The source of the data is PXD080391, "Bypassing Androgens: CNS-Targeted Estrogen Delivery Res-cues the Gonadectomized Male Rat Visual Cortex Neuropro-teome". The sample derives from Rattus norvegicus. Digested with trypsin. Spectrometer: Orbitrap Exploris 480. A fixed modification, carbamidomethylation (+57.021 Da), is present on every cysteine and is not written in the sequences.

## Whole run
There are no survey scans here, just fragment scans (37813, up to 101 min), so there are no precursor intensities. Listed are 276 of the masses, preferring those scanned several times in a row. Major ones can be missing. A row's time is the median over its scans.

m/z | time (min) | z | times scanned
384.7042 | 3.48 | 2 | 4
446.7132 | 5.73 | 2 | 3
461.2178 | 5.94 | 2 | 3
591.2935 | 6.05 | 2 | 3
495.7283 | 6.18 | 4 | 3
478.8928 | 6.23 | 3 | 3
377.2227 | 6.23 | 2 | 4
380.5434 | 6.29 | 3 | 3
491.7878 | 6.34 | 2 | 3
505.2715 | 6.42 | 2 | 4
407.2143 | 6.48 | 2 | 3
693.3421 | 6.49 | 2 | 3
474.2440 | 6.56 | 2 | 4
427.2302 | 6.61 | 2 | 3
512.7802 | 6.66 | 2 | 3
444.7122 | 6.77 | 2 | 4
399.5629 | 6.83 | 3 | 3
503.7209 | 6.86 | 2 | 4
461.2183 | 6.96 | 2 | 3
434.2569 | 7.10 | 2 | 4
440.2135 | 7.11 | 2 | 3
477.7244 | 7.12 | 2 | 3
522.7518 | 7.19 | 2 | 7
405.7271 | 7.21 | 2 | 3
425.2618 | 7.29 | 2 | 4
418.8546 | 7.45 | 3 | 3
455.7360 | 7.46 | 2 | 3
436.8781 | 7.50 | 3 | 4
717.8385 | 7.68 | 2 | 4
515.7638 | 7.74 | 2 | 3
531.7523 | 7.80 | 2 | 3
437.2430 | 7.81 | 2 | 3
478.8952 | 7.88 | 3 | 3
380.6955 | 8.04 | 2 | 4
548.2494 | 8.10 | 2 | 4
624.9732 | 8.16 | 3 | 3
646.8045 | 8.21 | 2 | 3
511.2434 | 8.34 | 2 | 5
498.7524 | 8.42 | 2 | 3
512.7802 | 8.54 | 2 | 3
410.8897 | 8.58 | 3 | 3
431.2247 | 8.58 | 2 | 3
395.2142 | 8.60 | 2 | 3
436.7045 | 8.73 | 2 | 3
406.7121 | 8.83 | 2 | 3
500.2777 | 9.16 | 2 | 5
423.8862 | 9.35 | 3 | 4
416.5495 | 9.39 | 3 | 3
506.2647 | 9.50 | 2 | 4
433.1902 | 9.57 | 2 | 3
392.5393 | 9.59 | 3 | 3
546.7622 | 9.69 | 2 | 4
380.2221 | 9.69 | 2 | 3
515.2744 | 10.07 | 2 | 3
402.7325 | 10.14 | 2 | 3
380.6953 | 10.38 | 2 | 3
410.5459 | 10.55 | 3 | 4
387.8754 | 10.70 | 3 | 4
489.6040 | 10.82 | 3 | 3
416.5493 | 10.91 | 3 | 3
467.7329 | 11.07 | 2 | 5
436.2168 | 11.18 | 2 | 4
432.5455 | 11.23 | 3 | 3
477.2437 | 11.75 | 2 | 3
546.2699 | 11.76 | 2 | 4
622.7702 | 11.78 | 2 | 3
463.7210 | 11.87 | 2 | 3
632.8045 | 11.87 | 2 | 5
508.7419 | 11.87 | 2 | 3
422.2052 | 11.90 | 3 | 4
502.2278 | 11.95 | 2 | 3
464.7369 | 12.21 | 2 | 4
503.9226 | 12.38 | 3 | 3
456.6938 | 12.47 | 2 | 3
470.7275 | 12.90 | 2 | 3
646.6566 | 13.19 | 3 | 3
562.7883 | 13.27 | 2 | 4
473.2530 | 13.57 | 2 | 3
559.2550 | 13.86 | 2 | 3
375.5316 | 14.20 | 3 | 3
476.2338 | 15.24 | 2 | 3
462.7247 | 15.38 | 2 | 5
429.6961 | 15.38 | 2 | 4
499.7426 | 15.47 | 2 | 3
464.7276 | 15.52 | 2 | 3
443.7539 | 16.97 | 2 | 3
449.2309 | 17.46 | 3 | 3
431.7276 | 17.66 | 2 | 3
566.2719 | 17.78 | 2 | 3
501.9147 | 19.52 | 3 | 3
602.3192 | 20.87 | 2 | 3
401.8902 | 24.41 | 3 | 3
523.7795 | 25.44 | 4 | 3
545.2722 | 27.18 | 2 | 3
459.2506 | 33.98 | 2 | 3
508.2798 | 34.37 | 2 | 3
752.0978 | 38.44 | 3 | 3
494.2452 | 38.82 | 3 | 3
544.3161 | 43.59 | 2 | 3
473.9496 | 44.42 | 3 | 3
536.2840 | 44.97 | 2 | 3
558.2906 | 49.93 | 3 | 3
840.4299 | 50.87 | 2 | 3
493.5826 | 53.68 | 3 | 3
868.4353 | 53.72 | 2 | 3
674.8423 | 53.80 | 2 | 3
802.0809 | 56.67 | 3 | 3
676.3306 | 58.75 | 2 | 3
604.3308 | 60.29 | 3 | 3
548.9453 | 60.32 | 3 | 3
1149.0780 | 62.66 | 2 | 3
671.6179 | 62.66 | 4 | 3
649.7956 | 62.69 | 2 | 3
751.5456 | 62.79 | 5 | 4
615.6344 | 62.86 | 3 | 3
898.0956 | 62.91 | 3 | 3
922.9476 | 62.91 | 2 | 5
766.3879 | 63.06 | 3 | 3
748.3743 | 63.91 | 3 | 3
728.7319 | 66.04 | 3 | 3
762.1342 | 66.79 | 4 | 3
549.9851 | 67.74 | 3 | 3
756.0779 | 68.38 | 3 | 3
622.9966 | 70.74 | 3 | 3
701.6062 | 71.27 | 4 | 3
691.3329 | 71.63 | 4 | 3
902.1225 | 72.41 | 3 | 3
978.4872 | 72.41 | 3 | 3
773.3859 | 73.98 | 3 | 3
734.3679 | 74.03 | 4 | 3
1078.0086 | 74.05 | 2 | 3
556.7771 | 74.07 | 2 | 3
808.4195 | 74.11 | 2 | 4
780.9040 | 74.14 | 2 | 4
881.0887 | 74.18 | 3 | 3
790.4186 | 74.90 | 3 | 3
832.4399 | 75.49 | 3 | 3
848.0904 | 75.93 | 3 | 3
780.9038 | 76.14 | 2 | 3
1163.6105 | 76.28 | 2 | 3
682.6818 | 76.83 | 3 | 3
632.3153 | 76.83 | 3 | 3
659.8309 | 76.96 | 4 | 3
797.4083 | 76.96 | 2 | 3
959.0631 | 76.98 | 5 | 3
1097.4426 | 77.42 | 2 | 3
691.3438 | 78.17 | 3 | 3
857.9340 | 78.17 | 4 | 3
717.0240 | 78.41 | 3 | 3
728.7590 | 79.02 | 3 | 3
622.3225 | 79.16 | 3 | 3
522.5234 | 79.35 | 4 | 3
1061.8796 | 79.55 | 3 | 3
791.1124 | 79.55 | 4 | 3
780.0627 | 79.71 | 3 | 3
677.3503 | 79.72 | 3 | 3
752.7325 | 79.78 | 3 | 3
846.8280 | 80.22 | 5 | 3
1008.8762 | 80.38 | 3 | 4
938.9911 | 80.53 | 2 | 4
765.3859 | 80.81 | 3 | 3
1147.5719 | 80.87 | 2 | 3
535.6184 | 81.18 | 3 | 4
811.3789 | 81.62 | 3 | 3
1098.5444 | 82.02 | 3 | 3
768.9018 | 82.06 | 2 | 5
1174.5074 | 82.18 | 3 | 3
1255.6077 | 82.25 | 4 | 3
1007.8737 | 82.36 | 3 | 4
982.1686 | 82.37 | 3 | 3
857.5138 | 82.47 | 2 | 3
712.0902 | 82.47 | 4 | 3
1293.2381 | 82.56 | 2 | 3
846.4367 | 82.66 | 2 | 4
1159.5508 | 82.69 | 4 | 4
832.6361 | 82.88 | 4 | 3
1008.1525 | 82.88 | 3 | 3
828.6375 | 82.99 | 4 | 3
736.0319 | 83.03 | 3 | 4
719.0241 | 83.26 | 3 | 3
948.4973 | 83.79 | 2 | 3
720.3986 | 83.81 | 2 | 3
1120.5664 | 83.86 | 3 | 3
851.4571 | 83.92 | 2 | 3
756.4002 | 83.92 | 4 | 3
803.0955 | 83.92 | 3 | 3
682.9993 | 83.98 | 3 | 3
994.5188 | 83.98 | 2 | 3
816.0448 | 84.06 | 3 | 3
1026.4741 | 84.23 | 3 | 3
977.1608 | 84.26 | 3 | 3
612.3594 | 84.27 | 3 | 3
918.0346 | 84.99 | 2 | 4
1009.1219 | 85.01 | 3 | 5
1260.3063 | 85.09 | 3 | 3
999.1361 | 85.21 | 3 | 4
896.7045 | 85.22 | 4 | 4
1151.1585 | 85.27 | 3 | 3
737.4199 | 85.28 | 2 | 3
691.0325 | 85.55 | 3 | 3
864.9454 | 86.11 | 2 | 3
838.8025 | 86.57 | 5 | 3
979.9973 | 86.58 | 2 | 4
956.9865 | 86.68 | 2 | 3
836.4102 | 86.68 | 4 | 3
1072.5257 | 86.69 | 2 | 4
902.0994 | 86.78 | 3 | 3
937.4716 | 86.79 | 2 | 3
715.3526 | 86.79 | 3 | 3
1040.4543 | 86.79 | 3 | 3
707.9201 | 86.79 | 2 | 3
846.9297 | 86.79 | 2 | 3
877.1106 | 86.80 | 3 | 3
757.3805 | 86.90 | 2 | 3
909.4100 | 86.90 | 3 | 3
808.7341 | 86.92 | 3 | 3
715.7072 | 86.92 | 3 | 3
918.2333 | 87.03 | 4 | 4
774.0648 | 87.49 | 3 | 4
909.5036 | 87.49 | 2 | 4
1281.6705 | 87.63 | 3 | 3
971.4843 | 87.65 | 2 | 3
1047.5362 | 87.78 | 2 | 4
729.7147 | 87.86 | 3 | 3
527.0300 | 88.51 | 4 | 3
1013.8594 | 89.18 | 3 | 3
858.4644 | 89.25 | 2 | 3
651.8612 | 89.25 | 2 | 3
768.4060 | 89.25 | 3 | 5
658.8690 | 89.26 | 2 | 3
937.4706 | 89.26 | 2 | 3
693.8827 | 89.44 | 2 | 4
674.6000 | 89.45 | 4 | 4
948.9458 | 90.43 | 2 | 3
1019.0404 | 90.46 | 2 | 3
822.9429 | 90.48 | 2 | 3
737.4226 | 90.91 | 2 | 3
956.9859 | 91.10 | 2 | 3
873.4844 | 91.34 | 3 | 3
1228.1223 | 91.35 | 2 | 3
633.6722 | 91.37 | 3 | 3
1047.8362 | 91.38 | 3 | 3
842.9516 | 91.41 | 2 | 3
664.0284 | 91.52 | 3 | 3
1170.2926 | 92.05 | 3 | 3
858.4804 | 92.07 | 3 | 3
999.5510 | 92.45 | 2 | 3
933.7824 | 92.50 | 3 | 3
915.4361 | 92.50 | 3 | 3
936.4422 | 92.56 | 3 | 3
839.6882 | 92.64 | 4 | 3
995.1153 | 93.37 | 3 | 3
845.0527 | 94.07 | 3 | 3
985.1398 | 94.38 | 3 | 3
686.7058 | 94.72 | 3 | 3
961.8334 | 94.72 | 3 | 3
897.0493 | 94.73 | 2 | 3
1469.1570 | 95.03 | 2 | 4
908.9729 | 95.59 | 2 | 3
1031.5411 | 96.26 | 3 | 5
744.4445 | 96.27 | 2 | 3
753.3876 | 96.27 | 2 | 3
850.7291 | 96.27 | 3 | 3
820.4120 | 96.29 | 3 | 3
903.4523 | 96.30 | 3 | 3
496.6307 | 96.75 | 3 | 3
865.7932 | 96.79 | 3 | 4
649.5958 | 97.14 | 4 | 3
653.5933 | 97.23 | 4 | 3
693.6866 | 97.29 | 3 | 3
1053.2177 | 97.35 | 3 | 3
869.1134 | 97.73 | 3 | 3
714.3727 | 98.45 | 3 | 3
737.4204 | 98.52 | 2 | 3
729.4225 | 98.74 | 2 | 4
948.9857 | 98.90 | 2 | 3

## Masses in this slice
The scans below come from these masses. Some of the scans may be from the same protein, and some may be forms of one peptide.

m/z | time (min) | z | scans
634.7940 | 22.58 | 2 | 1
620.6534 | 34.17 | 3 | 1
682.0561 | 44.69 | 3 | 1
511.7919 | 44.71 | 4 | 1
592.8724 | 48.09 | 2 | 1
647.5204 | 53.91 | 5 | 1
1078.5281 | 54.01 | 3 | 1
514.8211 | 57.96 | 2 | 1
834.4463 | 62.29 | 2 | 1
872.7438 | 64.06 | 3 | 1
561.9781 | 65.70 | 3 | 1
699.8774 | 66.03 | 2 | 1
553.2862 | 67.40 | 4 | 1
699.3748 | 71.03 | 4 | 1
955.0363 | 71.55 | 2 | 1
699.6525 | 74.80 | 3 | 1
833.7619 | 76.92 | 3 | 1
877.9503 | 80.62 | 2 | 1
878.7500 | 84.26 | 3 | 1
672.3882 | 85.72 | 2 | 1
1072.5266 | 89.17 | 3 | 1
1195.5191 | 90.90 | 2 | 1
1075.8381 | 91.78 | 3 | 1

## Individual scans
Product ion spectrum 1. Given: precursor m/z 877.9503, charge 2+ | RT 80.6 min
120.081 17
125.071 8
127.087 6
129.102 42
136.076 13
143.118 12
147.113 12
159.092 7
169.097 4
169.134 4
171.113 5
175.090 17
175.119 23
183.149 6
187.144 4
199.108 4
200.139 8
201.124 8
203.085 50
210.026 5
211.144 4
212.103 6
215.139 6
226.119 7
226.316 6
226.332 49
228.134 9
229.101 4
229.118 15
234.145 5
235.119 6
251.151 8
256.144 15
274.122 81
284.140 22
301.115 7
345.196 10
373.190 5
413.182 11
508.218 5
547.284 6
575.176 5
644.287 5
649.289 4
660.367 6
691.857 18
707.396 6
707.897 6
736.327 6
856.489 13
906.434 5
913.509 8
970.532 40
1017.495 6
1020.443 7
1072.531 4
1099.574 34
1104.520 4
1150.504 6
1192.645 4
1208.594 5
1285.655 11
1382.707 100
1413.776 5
Annotation: y1 = 175.119; y5 = 547.284; y6 = 660.367; y8 = 856.489; y9 = 913.509; y10 = 970.532; y11 = 1099.574; y12 = 1285.655; y13 = 1382.707; y13++ = 691.857; b2 = 203.085; b3 = 274.122; b4 = 373.190; a2 = 175.090; a4 = 345.196; AV-CO internal = 143.118; AV internal = 171.113; LS internal = 201.124; GGP internal = 212.103; PW-CO internal = 256.144; PW internal = 284.140; PWE internal = 413.182; imm. W = 159.092
Interpretation: AMAVPWEGGPVLSAVDR
Match probability: 0.99
Protein: WASH complex subunit 2 (Washc2, Q80X08)

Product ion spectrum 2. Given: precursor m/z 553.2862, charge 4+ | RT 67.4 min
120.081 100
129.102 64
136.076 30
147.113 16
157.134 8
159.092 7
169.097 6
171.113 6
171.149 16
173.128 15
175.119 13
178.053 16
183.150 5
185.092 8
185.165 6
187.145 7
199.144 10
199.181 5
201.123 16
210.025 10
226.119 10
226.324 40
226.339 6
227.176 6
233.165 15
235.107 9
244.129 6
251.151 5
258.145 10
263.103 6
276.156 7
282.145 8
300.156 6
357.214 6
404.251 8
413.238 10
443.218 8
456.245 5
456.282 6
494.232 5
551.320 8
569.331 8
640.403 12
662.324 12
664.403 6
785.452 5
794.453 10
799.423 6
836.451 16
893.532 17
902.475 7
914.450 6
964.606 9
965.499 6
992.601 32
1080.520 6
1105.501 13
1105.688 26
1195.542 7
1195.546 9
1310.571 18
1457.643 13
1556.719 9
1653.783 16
Annotation: y1 = 147.113; y2 = 276.156; y3 = 404.251; y4 = 551.320; y5 = 664.403; y7 = 836.451; y8 = 965.499; y9 = 1080.520; y10 = 1195.546; y11 = 1310.571; y12 = 1457.643; b6 = 640.403; y1-H2O = 129.102; y2-H2O = 258.145; PTT-H2O internal = 282.145; PTT internal = 300.156; PTTI internal = 413.238; imm. F = 120.081
Interpretation: VKPTTIIFDDDEGDLFKEK
Match probability: 0.99
Protein: WASH complex subunit 2 (Washc2, Q80X08)

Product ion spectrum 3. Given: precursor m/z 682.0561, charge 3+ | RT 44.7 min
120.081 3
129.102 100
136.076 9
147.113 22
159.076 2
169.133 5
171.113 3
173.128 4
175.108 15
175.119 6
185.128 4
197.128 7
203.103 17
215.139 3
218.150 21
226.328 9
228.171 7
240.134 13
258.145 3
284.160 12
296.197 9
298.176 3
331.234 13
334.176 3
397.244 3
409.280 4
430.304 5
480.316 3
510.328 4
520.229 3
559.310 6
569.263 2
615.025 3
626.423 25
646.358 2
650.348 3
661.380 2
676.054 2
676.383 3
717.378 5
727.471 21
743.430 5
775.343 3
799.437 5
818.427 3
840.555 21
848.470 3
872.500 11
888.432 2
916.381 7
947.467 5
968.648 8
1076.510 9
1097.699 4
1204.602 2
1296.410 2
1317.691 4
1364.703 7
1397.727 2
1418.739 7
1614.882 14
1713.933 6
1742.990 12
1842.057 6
Annotation: y1 = 147.113; y2 = 218.150; y3 = 331.234; y4 = 430.304; y6 = 626.423; y7 = 727.471; y8 = 840.555; y9 = 968.648; y10 = 1097.699; y14++ = 743.430; y16 = 1742.990; y17 = 1842.057; b2 = 203.103; b5 = 559.310; b7 = 717.378; b8 = 818.427; b9 = 947.467; b10 = 1076.510; b11 = 1204.602; b12 = 1317.691; b13 = 1418.739; b16 = 1713.933; y1-H2O = 129.102; y15-NH3++ = 799.437; b3-H2O = 284.160; b12-H2O++ = 650.348; b16-H2O++ = 848.470; a2 = 175.108; p-H2O+++ = 676.054; p-NH3+++ = 676.383; SA internal = 159.076; PV-CO internal = 169.133; LA internal = 185.128; PV internal = 197.128; LT internal = 215.139; VK internal = 228.171; KE-H2O internal = 240.134; KE internal = 258.145; PVV internal = 296.197; TPV internal = 298.176; TPVV internal = 397.244; PVVL internal = 409.280; PVVLA internal = 480.316
Interpretation: TTVKESATEEKLTPVVLAK
Match probability: 0.99
Protein: Dynactin subunit 2 (Dctn2, Q6AYH5)

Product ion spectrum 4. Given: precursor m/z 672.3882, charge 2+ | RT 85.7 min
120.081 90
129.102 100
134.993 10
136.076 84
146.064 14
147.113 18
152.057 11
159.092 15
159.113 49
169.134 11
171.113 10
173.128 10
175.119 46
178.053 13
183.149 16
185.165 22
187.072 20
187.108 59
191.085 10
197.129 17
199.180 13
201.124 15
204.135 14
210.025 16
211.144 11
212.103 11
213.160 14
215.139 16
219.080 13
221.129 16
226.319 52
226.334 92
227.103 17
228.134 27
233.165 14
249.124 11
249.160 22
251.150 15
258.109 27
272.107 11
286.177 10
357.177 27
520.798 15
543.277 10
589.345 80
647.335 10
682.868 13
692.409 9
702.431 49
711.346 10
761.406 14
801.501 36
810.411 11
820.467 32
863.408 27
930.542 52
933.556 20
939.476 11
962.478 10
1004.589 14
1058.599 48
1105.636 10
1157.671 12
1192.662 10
Annotation: y1 = 175.119; y5 = 589.345; y6 = 702.431; y7 = 801.501; y8 = 930.542; y9 = 1058.599; y10 = 1157.671; b2 = 187.108; b3 = 286.177; b5 = 543.277; y9-H2O++ = 520.798; a2 = 159.113; VQE internal = 357.177; imm. F = 120.081
Interpretation: SVVQEVLPLFGR
Match probability: 0.99
Protein: Diacylglycerol kinase theta (Dgkq, D3ZEY4)

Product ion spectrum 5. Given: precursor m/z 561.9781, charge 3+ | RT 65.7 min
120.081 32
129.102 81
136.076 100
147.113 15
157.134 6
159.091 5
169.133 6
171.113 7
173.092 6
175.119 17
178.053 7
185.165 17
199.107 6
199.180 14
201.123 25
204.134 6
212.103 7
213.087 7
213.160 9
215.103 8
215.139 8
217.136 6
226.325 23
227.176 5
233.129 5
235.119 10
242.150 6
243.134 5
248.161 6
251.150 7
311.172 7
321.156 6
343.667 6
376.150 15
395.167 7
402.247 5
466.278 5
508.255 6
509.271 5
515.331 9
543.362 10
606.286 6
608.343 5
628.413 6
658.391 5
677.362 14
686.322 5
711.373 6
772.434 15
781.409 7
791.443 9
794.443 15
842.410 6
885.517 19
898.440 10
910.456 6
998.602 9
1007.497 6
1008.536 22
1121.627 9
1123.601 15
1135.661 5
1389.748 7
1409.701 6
Annotation: y1 = 175.119; y5 = 543.362; y6 = 658.391; y7 = 772.434; y8 = 885.517; y9 = 998.602; y10 = 1135.661; b6 = 686.322; b6++ = 343.667; b9-H2O = 1008.536; DAAH internal = 395.167; imm. Y = 136.076
Interpretation: YKDAAHLLNDALAIR
Match probability: 0.99
Protein: Kinesin light chain (Klc2, A0A8I5Y868)

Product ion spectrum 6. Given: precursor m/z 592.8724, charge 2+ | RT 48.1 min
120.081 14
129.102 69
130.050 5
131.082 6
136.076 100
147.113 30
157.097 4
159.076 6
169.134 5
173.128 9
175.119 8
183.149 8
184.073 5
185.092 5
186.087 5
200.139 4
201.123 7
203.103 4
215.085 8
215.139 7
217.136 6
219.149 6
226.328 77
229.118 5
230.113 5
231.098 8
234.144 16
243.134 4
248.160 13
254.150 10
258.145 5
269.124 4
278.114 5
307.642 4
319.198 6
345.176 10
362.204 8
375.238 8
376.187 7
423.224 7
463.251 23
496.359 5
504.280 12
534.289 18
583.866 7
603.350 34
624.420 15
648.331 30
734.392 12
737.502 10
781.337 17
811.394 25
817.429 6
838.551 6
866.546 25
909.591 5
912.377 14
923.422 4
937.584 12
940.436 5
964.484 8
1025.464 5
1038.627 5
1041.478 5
Annotation: y1 = 147.113; y2 = 248.160; y3 = 319.198; b4 = 496.359; b5 = 624.420; b6 = 737.502; b7 = 866.546; b8 = 937.584; b9 = 1038.627; y1-H2O = 129.102; a7 = 838.551; a8 = 909.591; p-H2O++ = 583.866
Interpretation: RLLLQLEATK
Match probability: 0.99
Protein: Dynactin subunit 2 (Dctn2, Q6AYH5)
Probably co-isolated: KFVEVMTEYNATQSK (3+, m/z 592.29): y2 = 234.144; y3 = 362.204; b3 = 375.238; y4 = 463.251; b4 = 504.280; y5 = 534.289; b5 = 603.350; y6 = 648.331; b6 = 734.392; y7 = 811.394; y8 = 940.436; b8 = 964.484; y9 = 1041.478

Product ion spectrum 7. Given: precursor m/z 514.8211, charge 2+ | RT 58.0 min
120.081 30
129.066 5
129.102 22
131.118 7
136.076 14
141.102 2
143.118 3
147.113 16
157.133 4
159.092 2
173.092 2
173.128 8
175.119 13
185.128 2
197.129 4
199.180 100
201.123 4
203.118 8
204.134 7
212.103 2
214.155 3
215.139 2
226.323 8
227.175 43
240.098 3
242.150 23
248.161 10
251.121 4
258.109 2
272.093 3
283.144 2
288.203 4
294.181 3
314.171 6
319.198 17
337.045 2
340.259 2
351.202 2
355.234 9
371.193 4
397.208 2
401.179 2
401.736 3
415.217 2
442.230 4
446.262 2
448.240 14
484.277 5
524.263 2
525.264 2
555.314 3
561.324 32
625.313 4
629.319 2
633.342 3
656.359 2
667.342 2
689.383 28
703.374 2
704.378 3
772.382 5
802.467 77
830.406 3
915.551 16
Relative to scan 6, this peptide measures about 156.10 Da lighter. Shared peaks include scan 6's y1, y2 and y3. Shifted by that mass: that scan's b4 to 340.259 (b3 here).
Annotation: y1 = 147.113; y2 = 248.161; y3 = 319.198; y4 = 448.240; y5 = 561.324; y6 = 689.383; y7 = 802.467; y7++ = 401.736; y8 = 915.551; b2 = 227.175; b3 = 340.259; y1-H2O = 129.102; a2 = 199.180; AT internal = 173.092; LQ-CO internal = 214.155; LQ internal = 242.150; LEA internal = 314.171; LLQ internal = 355.234; QLE internal = 371.193; LEAT internal = 415.217; QLEA internal = 442.230; LQLE internal = 484.277
Interpretation: LLLQLEATK
Match probability: 0.99
Protein: Dynactin subunit 2 (Dctn2, Q6AYH5)

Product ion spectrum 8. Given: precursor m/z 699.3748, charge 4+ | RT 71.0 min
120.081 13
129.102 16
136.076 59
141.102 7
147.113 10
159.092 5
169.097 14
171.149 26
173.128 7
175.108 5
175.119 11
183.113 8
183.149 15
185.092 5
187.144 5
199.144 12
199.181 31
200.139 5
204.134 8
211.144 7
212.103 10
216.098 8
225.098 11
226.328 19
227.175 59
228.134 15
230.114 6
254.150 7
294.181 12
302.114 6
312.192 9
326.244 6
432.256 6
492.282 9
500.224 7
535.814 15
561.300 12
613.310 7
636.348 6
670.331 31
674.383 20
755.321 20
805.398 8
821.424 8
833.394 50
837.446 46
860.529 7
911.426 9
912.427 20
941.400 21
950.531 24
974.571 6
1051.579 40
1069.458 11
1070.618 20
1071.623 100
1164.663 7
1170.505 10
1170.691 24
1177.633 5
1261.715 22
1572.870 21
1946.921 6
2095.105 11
Annotation: y1 = 147.113; y7 = 837.446; y8 = 950.531; y10 = 1177.633; y14 = 1572.870; b6 = 636.348; b8 = 821.424; y1-H2O = 129.102; imm. F = 120.081
Interpretation: HLVTGQNANSTVPAVQNLLFLCGGRK
Match probability: 0.90
Protein: Glutamine amidotransferase-like class 1 domain-containing protein 1 (Gatd1, M0R4Z8)
Probably co-isolated: HSQFIGYPITLYLEKER (3+, m/z 698.71): y1 = 175.119; b2 = 225.098; y3 = 432.256; b4 = 500.224; y4 = 561.300; b5 = 613.310; b6 = 670.331; y5 = 674.383; b7 = 833.394; y8 = 1051.579; y9 = 1164.663; y10 = 1261.715

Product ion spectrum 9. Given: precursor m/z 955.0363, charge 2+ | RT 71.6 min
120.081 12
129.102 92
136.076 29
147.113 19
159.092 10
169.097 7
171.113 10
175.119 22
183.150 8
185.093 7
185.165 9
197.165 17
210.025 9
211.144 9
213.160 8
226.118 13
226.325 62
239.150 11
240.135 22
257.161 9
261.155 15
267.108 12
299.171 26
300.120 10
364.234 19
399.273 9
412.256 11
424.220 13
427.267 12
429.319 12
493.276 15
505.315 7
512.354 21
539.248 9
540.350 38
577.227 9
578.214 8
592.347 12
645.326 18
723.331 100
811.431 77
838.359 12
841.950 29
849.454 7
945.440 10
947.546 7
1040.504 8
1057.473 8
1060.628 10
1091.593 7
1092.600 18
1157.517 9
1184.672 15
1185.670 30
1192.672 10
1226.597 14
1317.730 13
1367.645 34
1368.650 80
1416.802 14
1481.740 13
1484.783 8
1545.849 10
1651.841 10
Annotation: y1 = 147.113; y8 = 947.546; y9 = 1060.628; y11 = 1317.730; y12 = 1416.802; y13 = 1545.849; y14++ = 841.950; b3 = 364.234; b4 = 493.276; b5 = 592.347; b7 = 849.454; y1-H2O = 129.102
Interpretation: LLHEVQELTTEVEKIK
Match probability: 0.90
Protein: Dynactin subunit 2 (Dctn2, Q6AYH5)

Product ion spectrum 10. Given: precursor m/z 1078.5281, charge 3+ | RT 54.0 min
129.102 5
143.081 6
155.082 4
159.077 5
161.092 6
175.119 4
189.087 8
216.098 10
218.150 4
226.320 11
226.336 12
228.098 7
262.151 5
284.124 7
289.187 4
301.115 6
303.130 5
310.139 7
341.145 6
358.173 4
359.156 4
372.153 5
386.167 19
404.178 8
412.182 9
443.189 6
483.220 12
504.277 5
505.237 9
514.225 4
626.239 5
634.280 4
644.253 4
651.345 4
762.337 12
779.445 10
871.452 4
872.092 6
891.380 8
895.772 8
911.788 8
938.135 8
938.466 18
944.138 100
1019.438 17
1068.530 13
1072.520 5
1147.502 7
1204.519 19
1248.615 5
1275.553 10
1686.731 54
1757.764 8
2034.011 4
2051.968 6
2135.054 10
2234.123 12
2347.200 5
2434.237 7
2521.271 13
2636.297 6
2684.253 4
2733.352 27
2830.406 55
Annotation: y2 = 218.150; y3 = 289.187; y5 = 504.277; y6 = 651.345; y7 = 779.445; y11 = 1248.615; y15++ = 871.452; y17 = 2034.011; y18 = 2135.054; y19 = 2234.123; y20 = 2347.200; y21 = 2434.237; y22 = 2521.271; y23 = 2636.297; y24 = 2733.352; y25 = 2830.406; b2 = 189.087; b4 = 303.130; b5 = 404.178; y1-H2O = 129.102; b3-H2O = 228.098; b5-H2O = 386.167; b6-H2O = 483.220; a2 = 161.092; p-H2O+++ = 1072.520; TGG internal = 216.098; PPD internal = 310.139; SQAA internal = 358.173
Interpretation: STGGTPPDSSLVTYELHSRPEQDKFSQAAK
Match probability: 0.99
Protein: Dynactin subunit 2 (Dctn2, Q6AYH5)

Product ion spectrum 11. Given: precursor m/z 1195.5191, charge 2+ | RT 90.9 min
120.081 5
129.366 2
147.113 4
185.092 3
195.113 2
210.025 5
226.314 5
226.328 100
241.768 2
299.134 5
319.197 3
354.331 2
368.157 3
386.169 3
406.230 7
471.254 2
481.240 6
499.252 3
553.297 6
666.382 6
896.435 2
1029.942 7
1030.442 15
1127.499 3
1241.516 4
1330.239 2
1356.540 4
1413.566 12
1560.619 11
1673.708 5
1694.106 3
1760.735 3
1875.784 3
Annotation: y1 = 147.113; y3 = 319.197; y4 = 406.230; y5 = 553.297; y6 = 666.382; y8 = 896.435; y11 = 1241.516; y12 = 1356.540; y13 = 1413.566; y14 = 1560.619; y15 = 1673.708; y16 = 1760.735; y20++ = 1029.942; PSGG internal = 299.134; PSGGS internal = 386.169; PSGGSL internal = 499.252; imm. F = 120.081; y20++ isotope = 1030.442
Interpretation: LSMPSGGSLFGDDDDDDLFSTAK
Match probability: 0.99
Protein: WASH complex subunit 2 (Washc2, Q80X08)

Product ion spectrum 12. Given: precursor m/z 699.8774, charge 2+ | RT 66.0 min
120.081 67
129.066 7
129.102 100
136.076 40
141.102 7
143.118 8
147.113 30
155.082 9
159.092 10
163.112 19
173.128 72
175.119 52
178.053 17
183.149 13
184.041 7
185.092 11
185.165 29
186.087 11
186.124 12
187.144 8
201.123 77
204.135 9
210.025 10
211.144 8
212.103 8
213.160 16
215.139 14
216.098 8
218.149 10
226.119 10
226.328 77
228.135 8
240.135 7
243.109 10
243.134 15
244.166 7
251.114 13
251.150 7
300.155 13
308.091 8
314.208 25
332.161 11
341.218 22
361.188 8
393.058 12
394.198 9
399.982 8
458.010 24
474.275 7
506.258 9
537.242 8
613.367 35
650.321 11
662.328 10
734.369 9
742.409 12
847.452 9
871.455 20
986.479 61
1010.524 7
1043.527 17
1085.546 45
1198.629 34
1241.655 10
Annotation: y1 = 175.119; y5 = 613.367; y6 = 742.409; y7 = 871.455; y8 = 986.479; y9 = 1085.546; y10 = 1198.629; b2 = 201.123; b3 = 314.208; a2 = 173.128
Interpretation: TVLVDEEPLLDR
Match probability: 0.99
Protein: Diacylglycerol kinase theta (Dgkq, D3ZEY4)

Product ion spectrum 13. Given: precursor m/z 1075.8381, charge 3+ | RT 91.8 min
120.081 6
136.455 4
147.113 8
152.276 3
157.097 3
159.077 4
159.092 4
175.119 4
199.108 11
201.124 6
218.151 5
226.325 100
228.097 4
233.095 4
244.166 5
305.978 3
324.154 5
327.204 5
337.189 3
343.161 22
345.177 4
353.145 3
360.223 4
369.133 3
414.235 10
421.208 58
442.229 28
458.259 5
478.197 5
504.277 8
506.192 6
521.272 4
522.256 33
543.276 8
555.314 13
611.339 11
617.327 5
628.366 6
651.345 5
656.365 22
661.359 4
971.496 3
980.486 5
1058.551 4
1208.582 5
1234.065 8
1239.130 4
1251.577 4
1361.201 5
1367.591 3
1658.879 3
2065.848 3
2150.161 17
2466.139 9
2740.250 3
Annotation: y1 = 147.113; y2 = 218.151; y4 = 360.223; y6 = 504.277; y7 = 651.345; y12 = 1251.577; y24 = 2466.139; b2 = 159.077; b4 = 345.177; b5 = 458.259; y2-NH3 = 201.124; b3-H2O = 228.097; imm. F = 120.081
Interpretation: SASVLSSQPPASVSLFGDEDEEDNLFGSAAAK
Match probability: 0.90
Protein: WASH complex subunit 2 (Washc2, Q80X08)

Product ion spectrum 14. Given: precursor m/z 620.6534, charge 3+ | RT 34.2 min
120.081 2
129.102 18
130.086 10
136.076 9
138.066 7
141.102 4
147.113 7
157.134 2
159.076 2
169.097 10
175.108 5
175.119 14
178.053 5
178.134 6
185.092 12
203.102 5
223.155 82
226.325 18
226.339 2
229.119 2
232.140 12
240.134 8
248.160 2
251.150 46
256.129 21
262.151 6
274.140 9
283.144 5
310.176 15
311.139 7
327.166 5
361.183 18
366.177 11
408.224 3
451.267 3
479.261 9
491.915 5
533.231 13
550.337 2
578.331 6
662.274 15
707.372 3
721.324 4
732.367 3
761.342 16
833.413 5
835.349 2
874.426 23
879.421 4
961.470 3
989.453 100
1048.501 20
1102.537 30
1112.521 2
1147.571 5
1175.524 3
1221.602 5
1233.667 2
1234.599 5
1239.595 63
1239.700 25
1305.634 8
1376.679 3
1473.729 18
Annotation: y1 = 175.119; y6 = 732.367; y7 = 833.413; y8 = 961.470; y9 = 1048.501; y10 = 1147.571; y11 = 1234.599; y12 = 1305.634; y13 = 1376.679; y14 = 1473.729; b2 = 203.102; b3 = 274.140; b2-H2O = 185.092; b3-H2O = 256.129; a2 = 175.108
Interpretation: TTALPAASVSQTDENKAR
Match probability: 0.99
Protein: WASH complex subunit 2 (Washc2, Q80X08)

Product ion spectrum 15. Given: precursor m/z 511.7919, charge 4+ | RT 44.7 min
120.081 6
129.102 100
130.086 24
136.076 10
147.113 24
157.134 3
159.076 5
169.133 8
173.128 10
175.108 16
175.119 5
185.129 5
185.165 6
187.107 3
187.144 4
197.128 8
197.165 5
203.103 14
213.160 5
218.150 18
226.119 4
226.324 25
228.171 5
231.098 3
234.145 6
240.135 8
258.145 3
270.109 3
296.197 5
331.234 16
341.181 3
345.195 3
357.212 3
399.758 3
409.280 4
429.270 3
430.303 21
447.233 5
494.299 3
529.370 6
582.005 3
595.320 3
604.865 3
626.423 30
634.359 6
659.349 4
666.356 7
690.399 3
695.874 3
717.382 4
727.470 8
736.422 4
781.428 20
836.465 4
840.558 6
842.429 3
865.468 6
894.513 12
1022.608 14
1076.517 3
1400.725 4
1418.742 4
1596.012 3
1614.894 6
Same neutral mass as scan 3, in a different charge state and at about the same time. The peaks in common include that scan's b13, y1, y2, y3, y4, y6, y7 and y8.
Annotation: y1 = 147.113; y2 = 218.150; y3 = 331.234; y4 = 430.303; y5 = 529.370; y6 = 626.423; y7 = 727.470; y8 = 840.558; y15 = 1614.894; b2 = 203.103; b7 = 717.382; b10 = 1076.517; b12++ = 659.349; b13 = 1418.742; y1-H2O = 129.102; y1-NH3 = 130.086; y11-H2O++ = 604.865; b13-H2O = 1400.725; a2 = 175.108; PVV internal = 296.197; VKE internal = 357.212; PVVL internal = 409.280
Interpretation: TTVKESATEEKLTPVVLAK
Match probability: 0.99
Protein: Dynactin subunit 2 (Dctn2, Q6AYH5)
Probably co-isolated: KLFIGMVSK (2+, m/z 511.81): y2 = 234.145; y6 = 634.359; b6 = 690.399; y7 = 781.428; y8 = 894.513

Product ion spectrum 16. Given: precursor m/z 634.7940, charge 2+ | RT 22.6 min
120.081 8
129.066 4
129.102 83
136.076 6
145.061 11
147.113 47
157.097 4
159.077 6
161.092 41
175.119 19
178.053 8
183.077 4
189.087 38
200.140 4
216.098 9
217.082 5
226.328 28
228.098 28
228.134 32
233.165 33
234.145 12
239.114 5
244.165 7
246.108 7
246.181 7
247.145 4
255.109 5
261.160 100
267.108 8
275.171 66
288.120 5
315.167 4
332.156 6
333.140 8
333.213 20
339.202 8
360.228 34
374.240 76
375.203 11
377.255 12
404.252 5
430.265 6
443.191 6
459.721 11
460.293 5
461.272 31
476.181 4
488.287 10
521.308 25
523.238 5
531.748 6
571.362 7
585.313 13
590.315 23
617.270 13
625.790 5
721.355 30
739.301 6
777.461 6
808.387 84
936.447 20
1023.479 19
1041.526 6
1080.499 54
Annotation: y1 = 147.113; y2 = 246.181; y3 = 333.213; y4 = 404.252; y5 = 461.272; y6 = 590.315; y7 = 721.355; y8 = 808.387; y9 = 936.447; y10 = 1023.479; y11 = 1080.499; b2 = 189.087; b3 = 246.108; b4 = 333.140; y1-H2O = 129.102; y9-H2O++ = 459.721; y11-H2O++ = 531.748; b3-H2O = 228.098; b5-H2O = 443.191; a2 = 161.092; p-H2O++ = 625.790; GA internal = 129.066; GS internal = 145.061; TG internal = 159.077; SQ internal = 216.098; GASV internal = 315.167; QSME internal = 476.181
Interpretation: STGSQSMEGASVK
Match probability: 0.99
Protein: WASH complex subunit 2 (Washc2, Q80X08)

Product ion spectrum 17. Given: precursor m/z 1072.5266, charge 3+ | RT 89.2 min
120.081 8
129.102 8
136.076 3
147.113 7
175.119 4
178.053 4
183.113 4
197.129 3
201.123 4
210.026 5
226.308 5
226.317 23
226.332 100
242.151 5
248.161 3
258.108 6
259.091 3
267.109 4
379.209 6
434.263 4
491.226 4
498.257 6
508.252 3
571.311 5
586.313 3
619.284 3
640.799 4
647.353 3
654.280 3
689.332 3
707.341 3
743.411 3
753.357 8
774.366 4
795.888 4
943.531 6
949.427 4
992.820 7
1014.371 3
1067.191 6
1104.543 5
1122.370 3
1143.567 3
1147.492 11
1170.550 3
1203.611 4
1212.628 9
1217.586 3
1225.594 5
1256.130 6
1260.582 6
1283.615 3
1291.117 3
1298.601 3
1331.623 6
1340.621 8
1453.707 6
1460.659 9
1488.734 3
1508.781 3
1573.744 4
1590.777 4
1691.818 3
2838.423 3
Annotation: y1 = 147.113; y4 = 434.263; y11 = 1225.594; y12 = 1340.621; y13 = 1453.707; y14 = 1590.777; y14++ = 795.888; y15 = 1691.818; b2 = 242.151; b3 = 379.209; b4 = 508.252; b6 = 707.341; b10 = 1170.550; b11 = 1298.601; y1-H2O = 129.102; y14-NH3 = 1573.744; b4-NH3 = 491.226; b5-NH3 = 619.284; b6-H2O = 689.332; b8-NH3 = 949.427; b11-H2O++ = 640.799; imm. F = 120.081
Interpretation: QLHEQAMQFGQLLTHLDTTQQMMASSLK
Match probability: 0.90
Protein: Dynactin subunit 2 (Dctn2, Q6AYH5)

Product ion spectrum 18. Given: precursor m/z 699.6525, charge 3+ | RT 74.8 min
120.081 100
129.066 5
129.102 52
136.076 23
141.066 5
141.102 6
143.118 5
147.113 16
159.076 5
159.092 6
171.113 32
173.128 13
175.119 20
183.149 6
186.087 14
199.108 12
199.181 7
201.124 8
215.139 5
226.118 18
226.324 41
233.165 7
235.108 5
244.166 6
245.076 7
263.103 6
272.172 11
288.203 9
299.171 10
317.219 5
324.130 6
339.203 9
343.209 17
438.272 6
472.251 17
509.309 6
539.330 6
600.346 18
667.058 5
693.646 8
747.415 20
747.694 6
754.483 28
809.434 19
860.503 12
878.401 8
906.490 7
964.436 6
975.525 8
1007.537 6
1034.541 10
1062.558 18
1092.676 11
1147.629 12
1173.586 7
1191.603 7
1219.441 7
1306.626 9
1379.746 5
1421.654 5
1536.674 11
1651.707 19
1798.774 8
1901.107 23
Annotation: y1 = 175.119; y2 = 272.172; y3 = 343.209; y4 = 472.251; y5 = 600.346; y6 = 747.415; y7 = 860.503; y8 = 975.525; y9 = 1062.558; y10 = 1191.603; y11 = 1306.626; y12 = 1421.654; y13 = 1536.674; y14 = 1651.707; y15 = 1798.774; b2 = 186.087; b3 = 299.171; y10-H2O = 1173.586; b11-H2O = 1219.441; p-H2O+++ = 693.646; GL-CO internal = 143.118; GL internal = 171.113; FD-CO internal = 235.108; DE internal = 245.076; FD internal = 263.103; imm. F = 120.081
Interpretation: QGLFDDDDESDLFKEAPR
Match probability: 0.99
Protein: WASH complex subunit 2 (Washc2, Q80X08)

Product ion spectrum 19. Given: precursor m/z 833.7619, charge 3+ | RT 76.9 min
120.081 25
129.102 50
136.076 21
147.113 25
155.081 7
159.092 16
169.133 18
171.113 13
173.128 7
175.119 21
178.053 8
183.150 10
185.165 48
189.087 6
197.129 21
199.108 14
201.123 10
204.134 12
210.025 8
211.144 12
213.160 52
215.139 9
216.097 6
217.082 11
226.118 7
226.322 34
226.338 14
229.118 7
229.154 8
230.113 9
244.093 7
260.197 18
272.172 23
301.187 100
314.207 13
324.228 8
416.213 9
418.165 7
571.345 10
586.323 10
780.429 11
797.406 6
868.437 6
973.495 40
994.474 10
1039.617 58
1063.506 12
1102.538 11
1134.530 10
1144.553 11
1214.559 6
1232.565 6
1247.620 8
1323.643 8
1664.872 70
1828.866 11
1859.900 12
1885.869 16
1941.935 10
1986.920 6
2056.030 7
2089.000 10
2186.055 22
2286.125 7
Annotation: y1 = 147.113; y2 = 260.197; y5 = 571.345; y10 = 1039.617; b2 = 197.129; b11 = 1232.565; y1-H2O = 129.102; y21-NH3 = 2286.125; b11-H2O = 1214.559; a2 = 169.133; imm. F = 120.081
Interpretation: VPLLFSDEEDSEVPSGVKPVDLK
Match probability: 0.90
Protein: WASH complex subunit 2 (Washc2, Q80X08)
Probably co-isolated: VLTPTQVMNRPSSISWDGLDPGK (3+, m/z 833.43): y2 = 204.134; b2 = 213.160; y3 = 301.187; b3 = 314.207; y4 = 416.213; y6 = 586.323

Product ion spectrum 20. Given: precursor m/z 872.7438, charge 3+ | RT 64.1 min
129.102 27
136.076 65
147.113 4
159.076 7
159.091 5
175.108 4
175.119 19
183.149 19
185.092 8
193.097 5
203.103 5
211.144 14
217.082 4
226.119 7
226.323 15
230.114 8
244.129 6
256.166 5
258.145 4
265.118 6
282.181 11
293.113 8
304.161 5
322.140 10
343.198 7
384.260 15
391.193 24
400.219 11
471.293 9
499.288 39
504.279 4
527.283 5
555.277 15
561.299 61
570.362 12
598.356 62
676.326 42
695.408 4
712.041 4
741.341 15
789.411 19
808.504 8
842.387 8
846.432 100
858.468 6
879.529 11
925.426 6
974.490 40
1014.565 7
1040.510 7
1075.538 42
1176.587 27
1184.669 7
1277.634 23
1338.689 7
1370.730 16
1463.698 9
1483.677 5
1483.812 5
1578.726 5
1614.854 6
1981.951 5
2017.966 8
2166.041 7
Annotation: y1 = 147.113; y7 = 858.468; y9 = 1014.565; y11 = 1184.669; y13 = 1370.730; y14 = 1483.812; y15 = 1614.854; y20 = 2166.041; b2 = 159.076; b3 = 322.140; y1-H2O = 129.102; y2-NH3 = 258.145; imm. Y = 136.076
Interpretation: TGYESGDYEMLGEGLGVKETPQQK
Match probability: 0.90
Protein: Dynactin subunit 2 (Dctn2, Q6AYH5)

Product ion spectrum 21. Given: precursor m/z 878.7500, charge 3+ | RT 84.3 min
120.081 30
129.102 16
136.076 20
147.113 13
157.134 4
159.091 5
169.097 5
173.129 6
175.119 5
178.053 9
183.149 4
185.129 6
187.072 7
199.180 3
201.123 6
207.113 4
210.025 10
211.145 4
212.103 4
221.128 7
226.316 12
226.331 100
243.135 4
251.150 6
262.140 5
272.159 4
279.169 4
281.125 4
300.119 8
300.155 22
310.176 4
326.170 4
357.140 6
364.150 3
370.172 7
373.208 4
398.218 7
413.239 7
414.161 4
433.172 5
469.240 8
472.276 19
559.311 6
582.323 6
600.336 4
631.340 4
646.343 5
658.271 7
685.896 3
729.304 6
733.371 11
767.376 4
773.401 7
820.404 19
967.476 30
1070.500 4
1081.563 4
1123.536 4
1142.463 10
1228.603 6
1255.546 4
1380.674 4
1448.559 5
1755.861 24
Annotation: y1 = 147.113; y2 = 262.140; y4 = 472.276; y5 = 559.311; y6 = 646.343; y7 = 733.371; y8 = 820.404; y9 = 967.476; b2 = 187.072; b3 = 300.155; b4 = 413.239; b10 = 1070.500; y1-H2O = 129.102; b11-H2O = 1123.536; a3 = 272.159; GGP internal = 212.103; PSD internal = 300.119; PLD internal = 326.170; GPSD internal = 357.140; PTSDQE internal = 658.271; imm. F = 120.081
Interpretation: EGLLPTSDQEAGGPSDIFSSSSPLDK
Match probability: 0.90
Protein: WASH complex subunit 2 (Washc2, Q80X08)

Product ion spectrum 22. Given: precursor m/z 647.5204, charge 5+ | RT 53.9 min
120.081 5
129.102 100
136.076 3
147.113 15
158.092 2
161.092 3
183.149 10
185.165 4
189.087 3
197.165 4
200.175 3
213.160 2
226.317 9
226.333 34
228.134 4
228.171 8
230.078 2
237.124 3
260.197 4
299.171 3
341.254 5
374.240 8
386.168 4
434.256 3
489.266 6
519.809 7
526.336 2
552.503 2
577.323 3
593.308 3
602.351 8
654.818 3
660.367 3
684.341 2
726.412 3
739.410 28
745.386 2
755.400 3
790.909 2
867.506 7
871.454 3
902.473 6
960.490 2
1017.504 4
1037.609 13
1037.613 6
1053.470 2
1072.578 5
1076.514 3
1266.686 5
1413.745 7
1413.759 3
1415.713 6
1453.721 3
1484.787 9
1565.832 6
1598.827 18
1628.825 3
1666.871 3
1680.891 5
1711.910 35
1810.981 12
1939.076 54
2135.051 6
The same neutral mass as scan 10, in a different charge state and at about the same time. Recurring here: scan 10's b2, y15++ and y18.
Annotation: y1 = 147.113; y14 = 1628.825; y15++ = 871.454; y17++ = 1017.504; y18 = 2135.051; y19+++ = 745.386; y25++ = 1415.713; b2 = 189.087; y1-H2O = 129.102; b5-H2O = 386.168; a2 = 161.092; imm. F = 120.081; imm. Y = 136.076
Interpretation: STGGTPPDSSLVTYELHSRPEQDKFSQAAK
Match probability: 0.90
Protein: Dynactin subunit 2 (Dctn2, Q6AYH5)
Probably co-isolated: KVINAFNDGLKHLDNLK (3+, m/z 647.03): b2 = 228.171; y2 = 260.197; b3 = 341.254; y3 = 374.240; y4 = 489.266; b5 = 526.336; y5 = 602.351; y6 = 739.410; y7 = 867.506; b8 = 902.473; y9 = 1037.613; b10 = 1072.578; y11 = 1266.686; y12 = 1413.745; y13 = 1484.787; y14 = 1598.827; y15 = 1711.910; y16 = 1810.981

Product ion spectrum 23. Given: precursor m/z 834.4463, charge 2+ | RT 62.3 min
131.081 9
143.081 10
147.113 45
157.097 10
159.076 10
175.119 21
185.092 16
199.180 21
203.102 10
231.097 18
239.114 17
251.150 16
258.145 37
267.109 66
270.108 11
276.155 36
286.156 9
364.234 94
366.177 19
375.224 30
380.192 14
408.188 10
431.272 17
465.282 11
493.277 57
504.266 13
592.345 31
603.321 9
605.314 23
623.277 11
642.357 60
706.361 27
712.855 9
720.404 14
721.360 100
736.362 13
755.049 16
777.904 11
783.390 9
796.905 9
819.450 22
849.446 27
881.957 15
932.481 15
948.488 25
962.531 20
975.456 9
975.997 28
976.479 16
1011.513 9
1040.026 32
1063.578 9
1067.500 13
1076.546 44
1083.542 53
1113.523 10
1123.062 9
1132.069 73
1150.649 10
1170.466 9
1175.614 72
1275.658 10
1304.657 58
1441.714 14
Compared with scan 9, the neutral mass is about 241.18 Da lighter. Shared peaks include that scan's b3, b4, b5, b7 and y1. Shifted by that mass: scan 9's y8 to 706.361 (y6 here), y9 to 819.450 (y7 here), y11 to 1076.546 (y9 here), y12 to 1175.614 (y10 here), y13 to 1304.657 (y11 here).
Annotation: y1 = 147.113; y2 = 276.155; y3 = 375.224; y4 = 504.266; y5 = 605.314; y6 = 706.361; y7 = 819.450; y8 = 948.488; y9 = 1076.546; y10 = 1175.614; y11 = 1304.657; y12 = 1441.714; y12++ = 721.360; y13++ = 777.904; b3 = 364.234; b4 = 493.277; b5 = 592.345; b6 = 720.404; b7 = 849.446; b8 = 962.531; b9 = 1063.578; y2-H2O = 258.145; y12-NH3++ = 712.855; b11-H2O = 1275.658; a2 = 199.180; a4 = 465.282; TT-H2O internal = 185.092; TT internal = 203.102; TE internal = 231.097; HE-CO internal = 239.114; LH internal = 251.150; HE internal = 267.109; HEV internal = 366.177; LHE internal = 380.192
Interpretation: LLHEVQELTTEVEK
Match probability: 0.99
Protein: Dynactin subunit 2 (Dctn2, Q6AYH5)

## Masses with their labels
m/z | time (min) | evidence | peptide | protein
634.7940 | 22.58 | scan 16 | STGSQSMEGASVK | Washc2
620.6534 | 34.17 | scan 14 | TTALPAASVSQTDENKAR | Washc2
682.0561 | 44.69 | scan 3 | TTVKESATEEKLTPVVLAK | Dctn2
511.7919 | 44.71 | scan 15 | TTVKESATEEKLTPVVLAK | Dctn2
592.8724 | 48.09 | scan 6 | RLLLQLEATK | Dctn2
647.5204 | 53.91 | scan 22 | STGGTPPDSSLVTYELHSRPEQDKFSQAAK | Dctn2
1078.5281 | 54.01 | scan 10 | STGGTPPDSSLVTYELHSRPEQDKFSQAAK | Dctn2
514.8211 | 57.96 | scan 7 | LLLQLEATK | Dctn2
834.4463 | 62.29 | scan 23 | LLHEVQELTTEVEK | Dctn2
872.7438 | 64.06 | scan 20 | TGYESGDYEMLGEGLGVKETPQQK | Dctn2
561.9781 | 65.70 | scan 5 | YKDAAHLLNDALAIR | Klc2
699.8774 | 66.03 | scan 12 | TVLVDEEPLLDR | Dgkq
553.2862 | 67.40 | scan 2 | VKPTTIIFDDDEGDLFKEK | Washc2
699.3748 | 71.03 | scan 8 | HLVTGQNANSTVPAVQNLLFLCGGRK | Gatd1
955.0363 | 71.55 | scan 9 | LLHEVQELTTEVEKIK | Dctn2
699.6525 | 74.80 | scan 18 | QGLFDDDDESDLFKEAPR | Washc2
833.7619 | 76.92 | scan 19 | VPLLFSDEEDSEVPSGVKPVDLK | Washc2
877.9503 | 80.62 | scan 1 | AMAVPWEGGPVLSAVDR | Washc2
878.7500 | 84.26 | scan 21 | EGLLPTSDQEAGGPSDIFSSSSPLDK | Washc2
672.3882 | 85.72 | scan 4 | SVVQEVLPLFGR | Dgkq
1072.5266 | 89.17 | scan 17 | QLHEQAMQFGQLLTHLDTTQQMMASSLK | Dctn2
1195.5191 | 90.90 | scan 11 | LSMPSGGSLFGDDDDDDLFSTAK | Washc2
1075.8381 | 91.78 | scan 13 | SASVLSSQPPASVSLFGDEDEEDNLFGSAAAK | Washc2

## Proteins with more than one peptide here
- Scans 1, 2, 11, 13, 14, 16, 18, 19 and 21: 9 peptides of WASH complex subunit 2 (Washc2, Q80X08). These scans cover residues 355-372, 468-504, 550-581, 715-737, 759-784, 863-885, 1085-1101 and 1127-1139 of its 1328 residues.
- Scans 3, 6, 7, 9, 10, 15, 17, 20, 22 and 23: 8 peptides of Dynactin subunit 2 (Dctn2, Q6AYH5). These scans cover residues 79-102, 106-140, 176-185, 195-224 and 339-366 of its 402 residues.
- Scans 4 and 12: 2 peptides of Diacylglycerol kinase theta (Dgkq, D3ZEY4). These scans cover residues 420-431 and 454-465 of its 937 residues.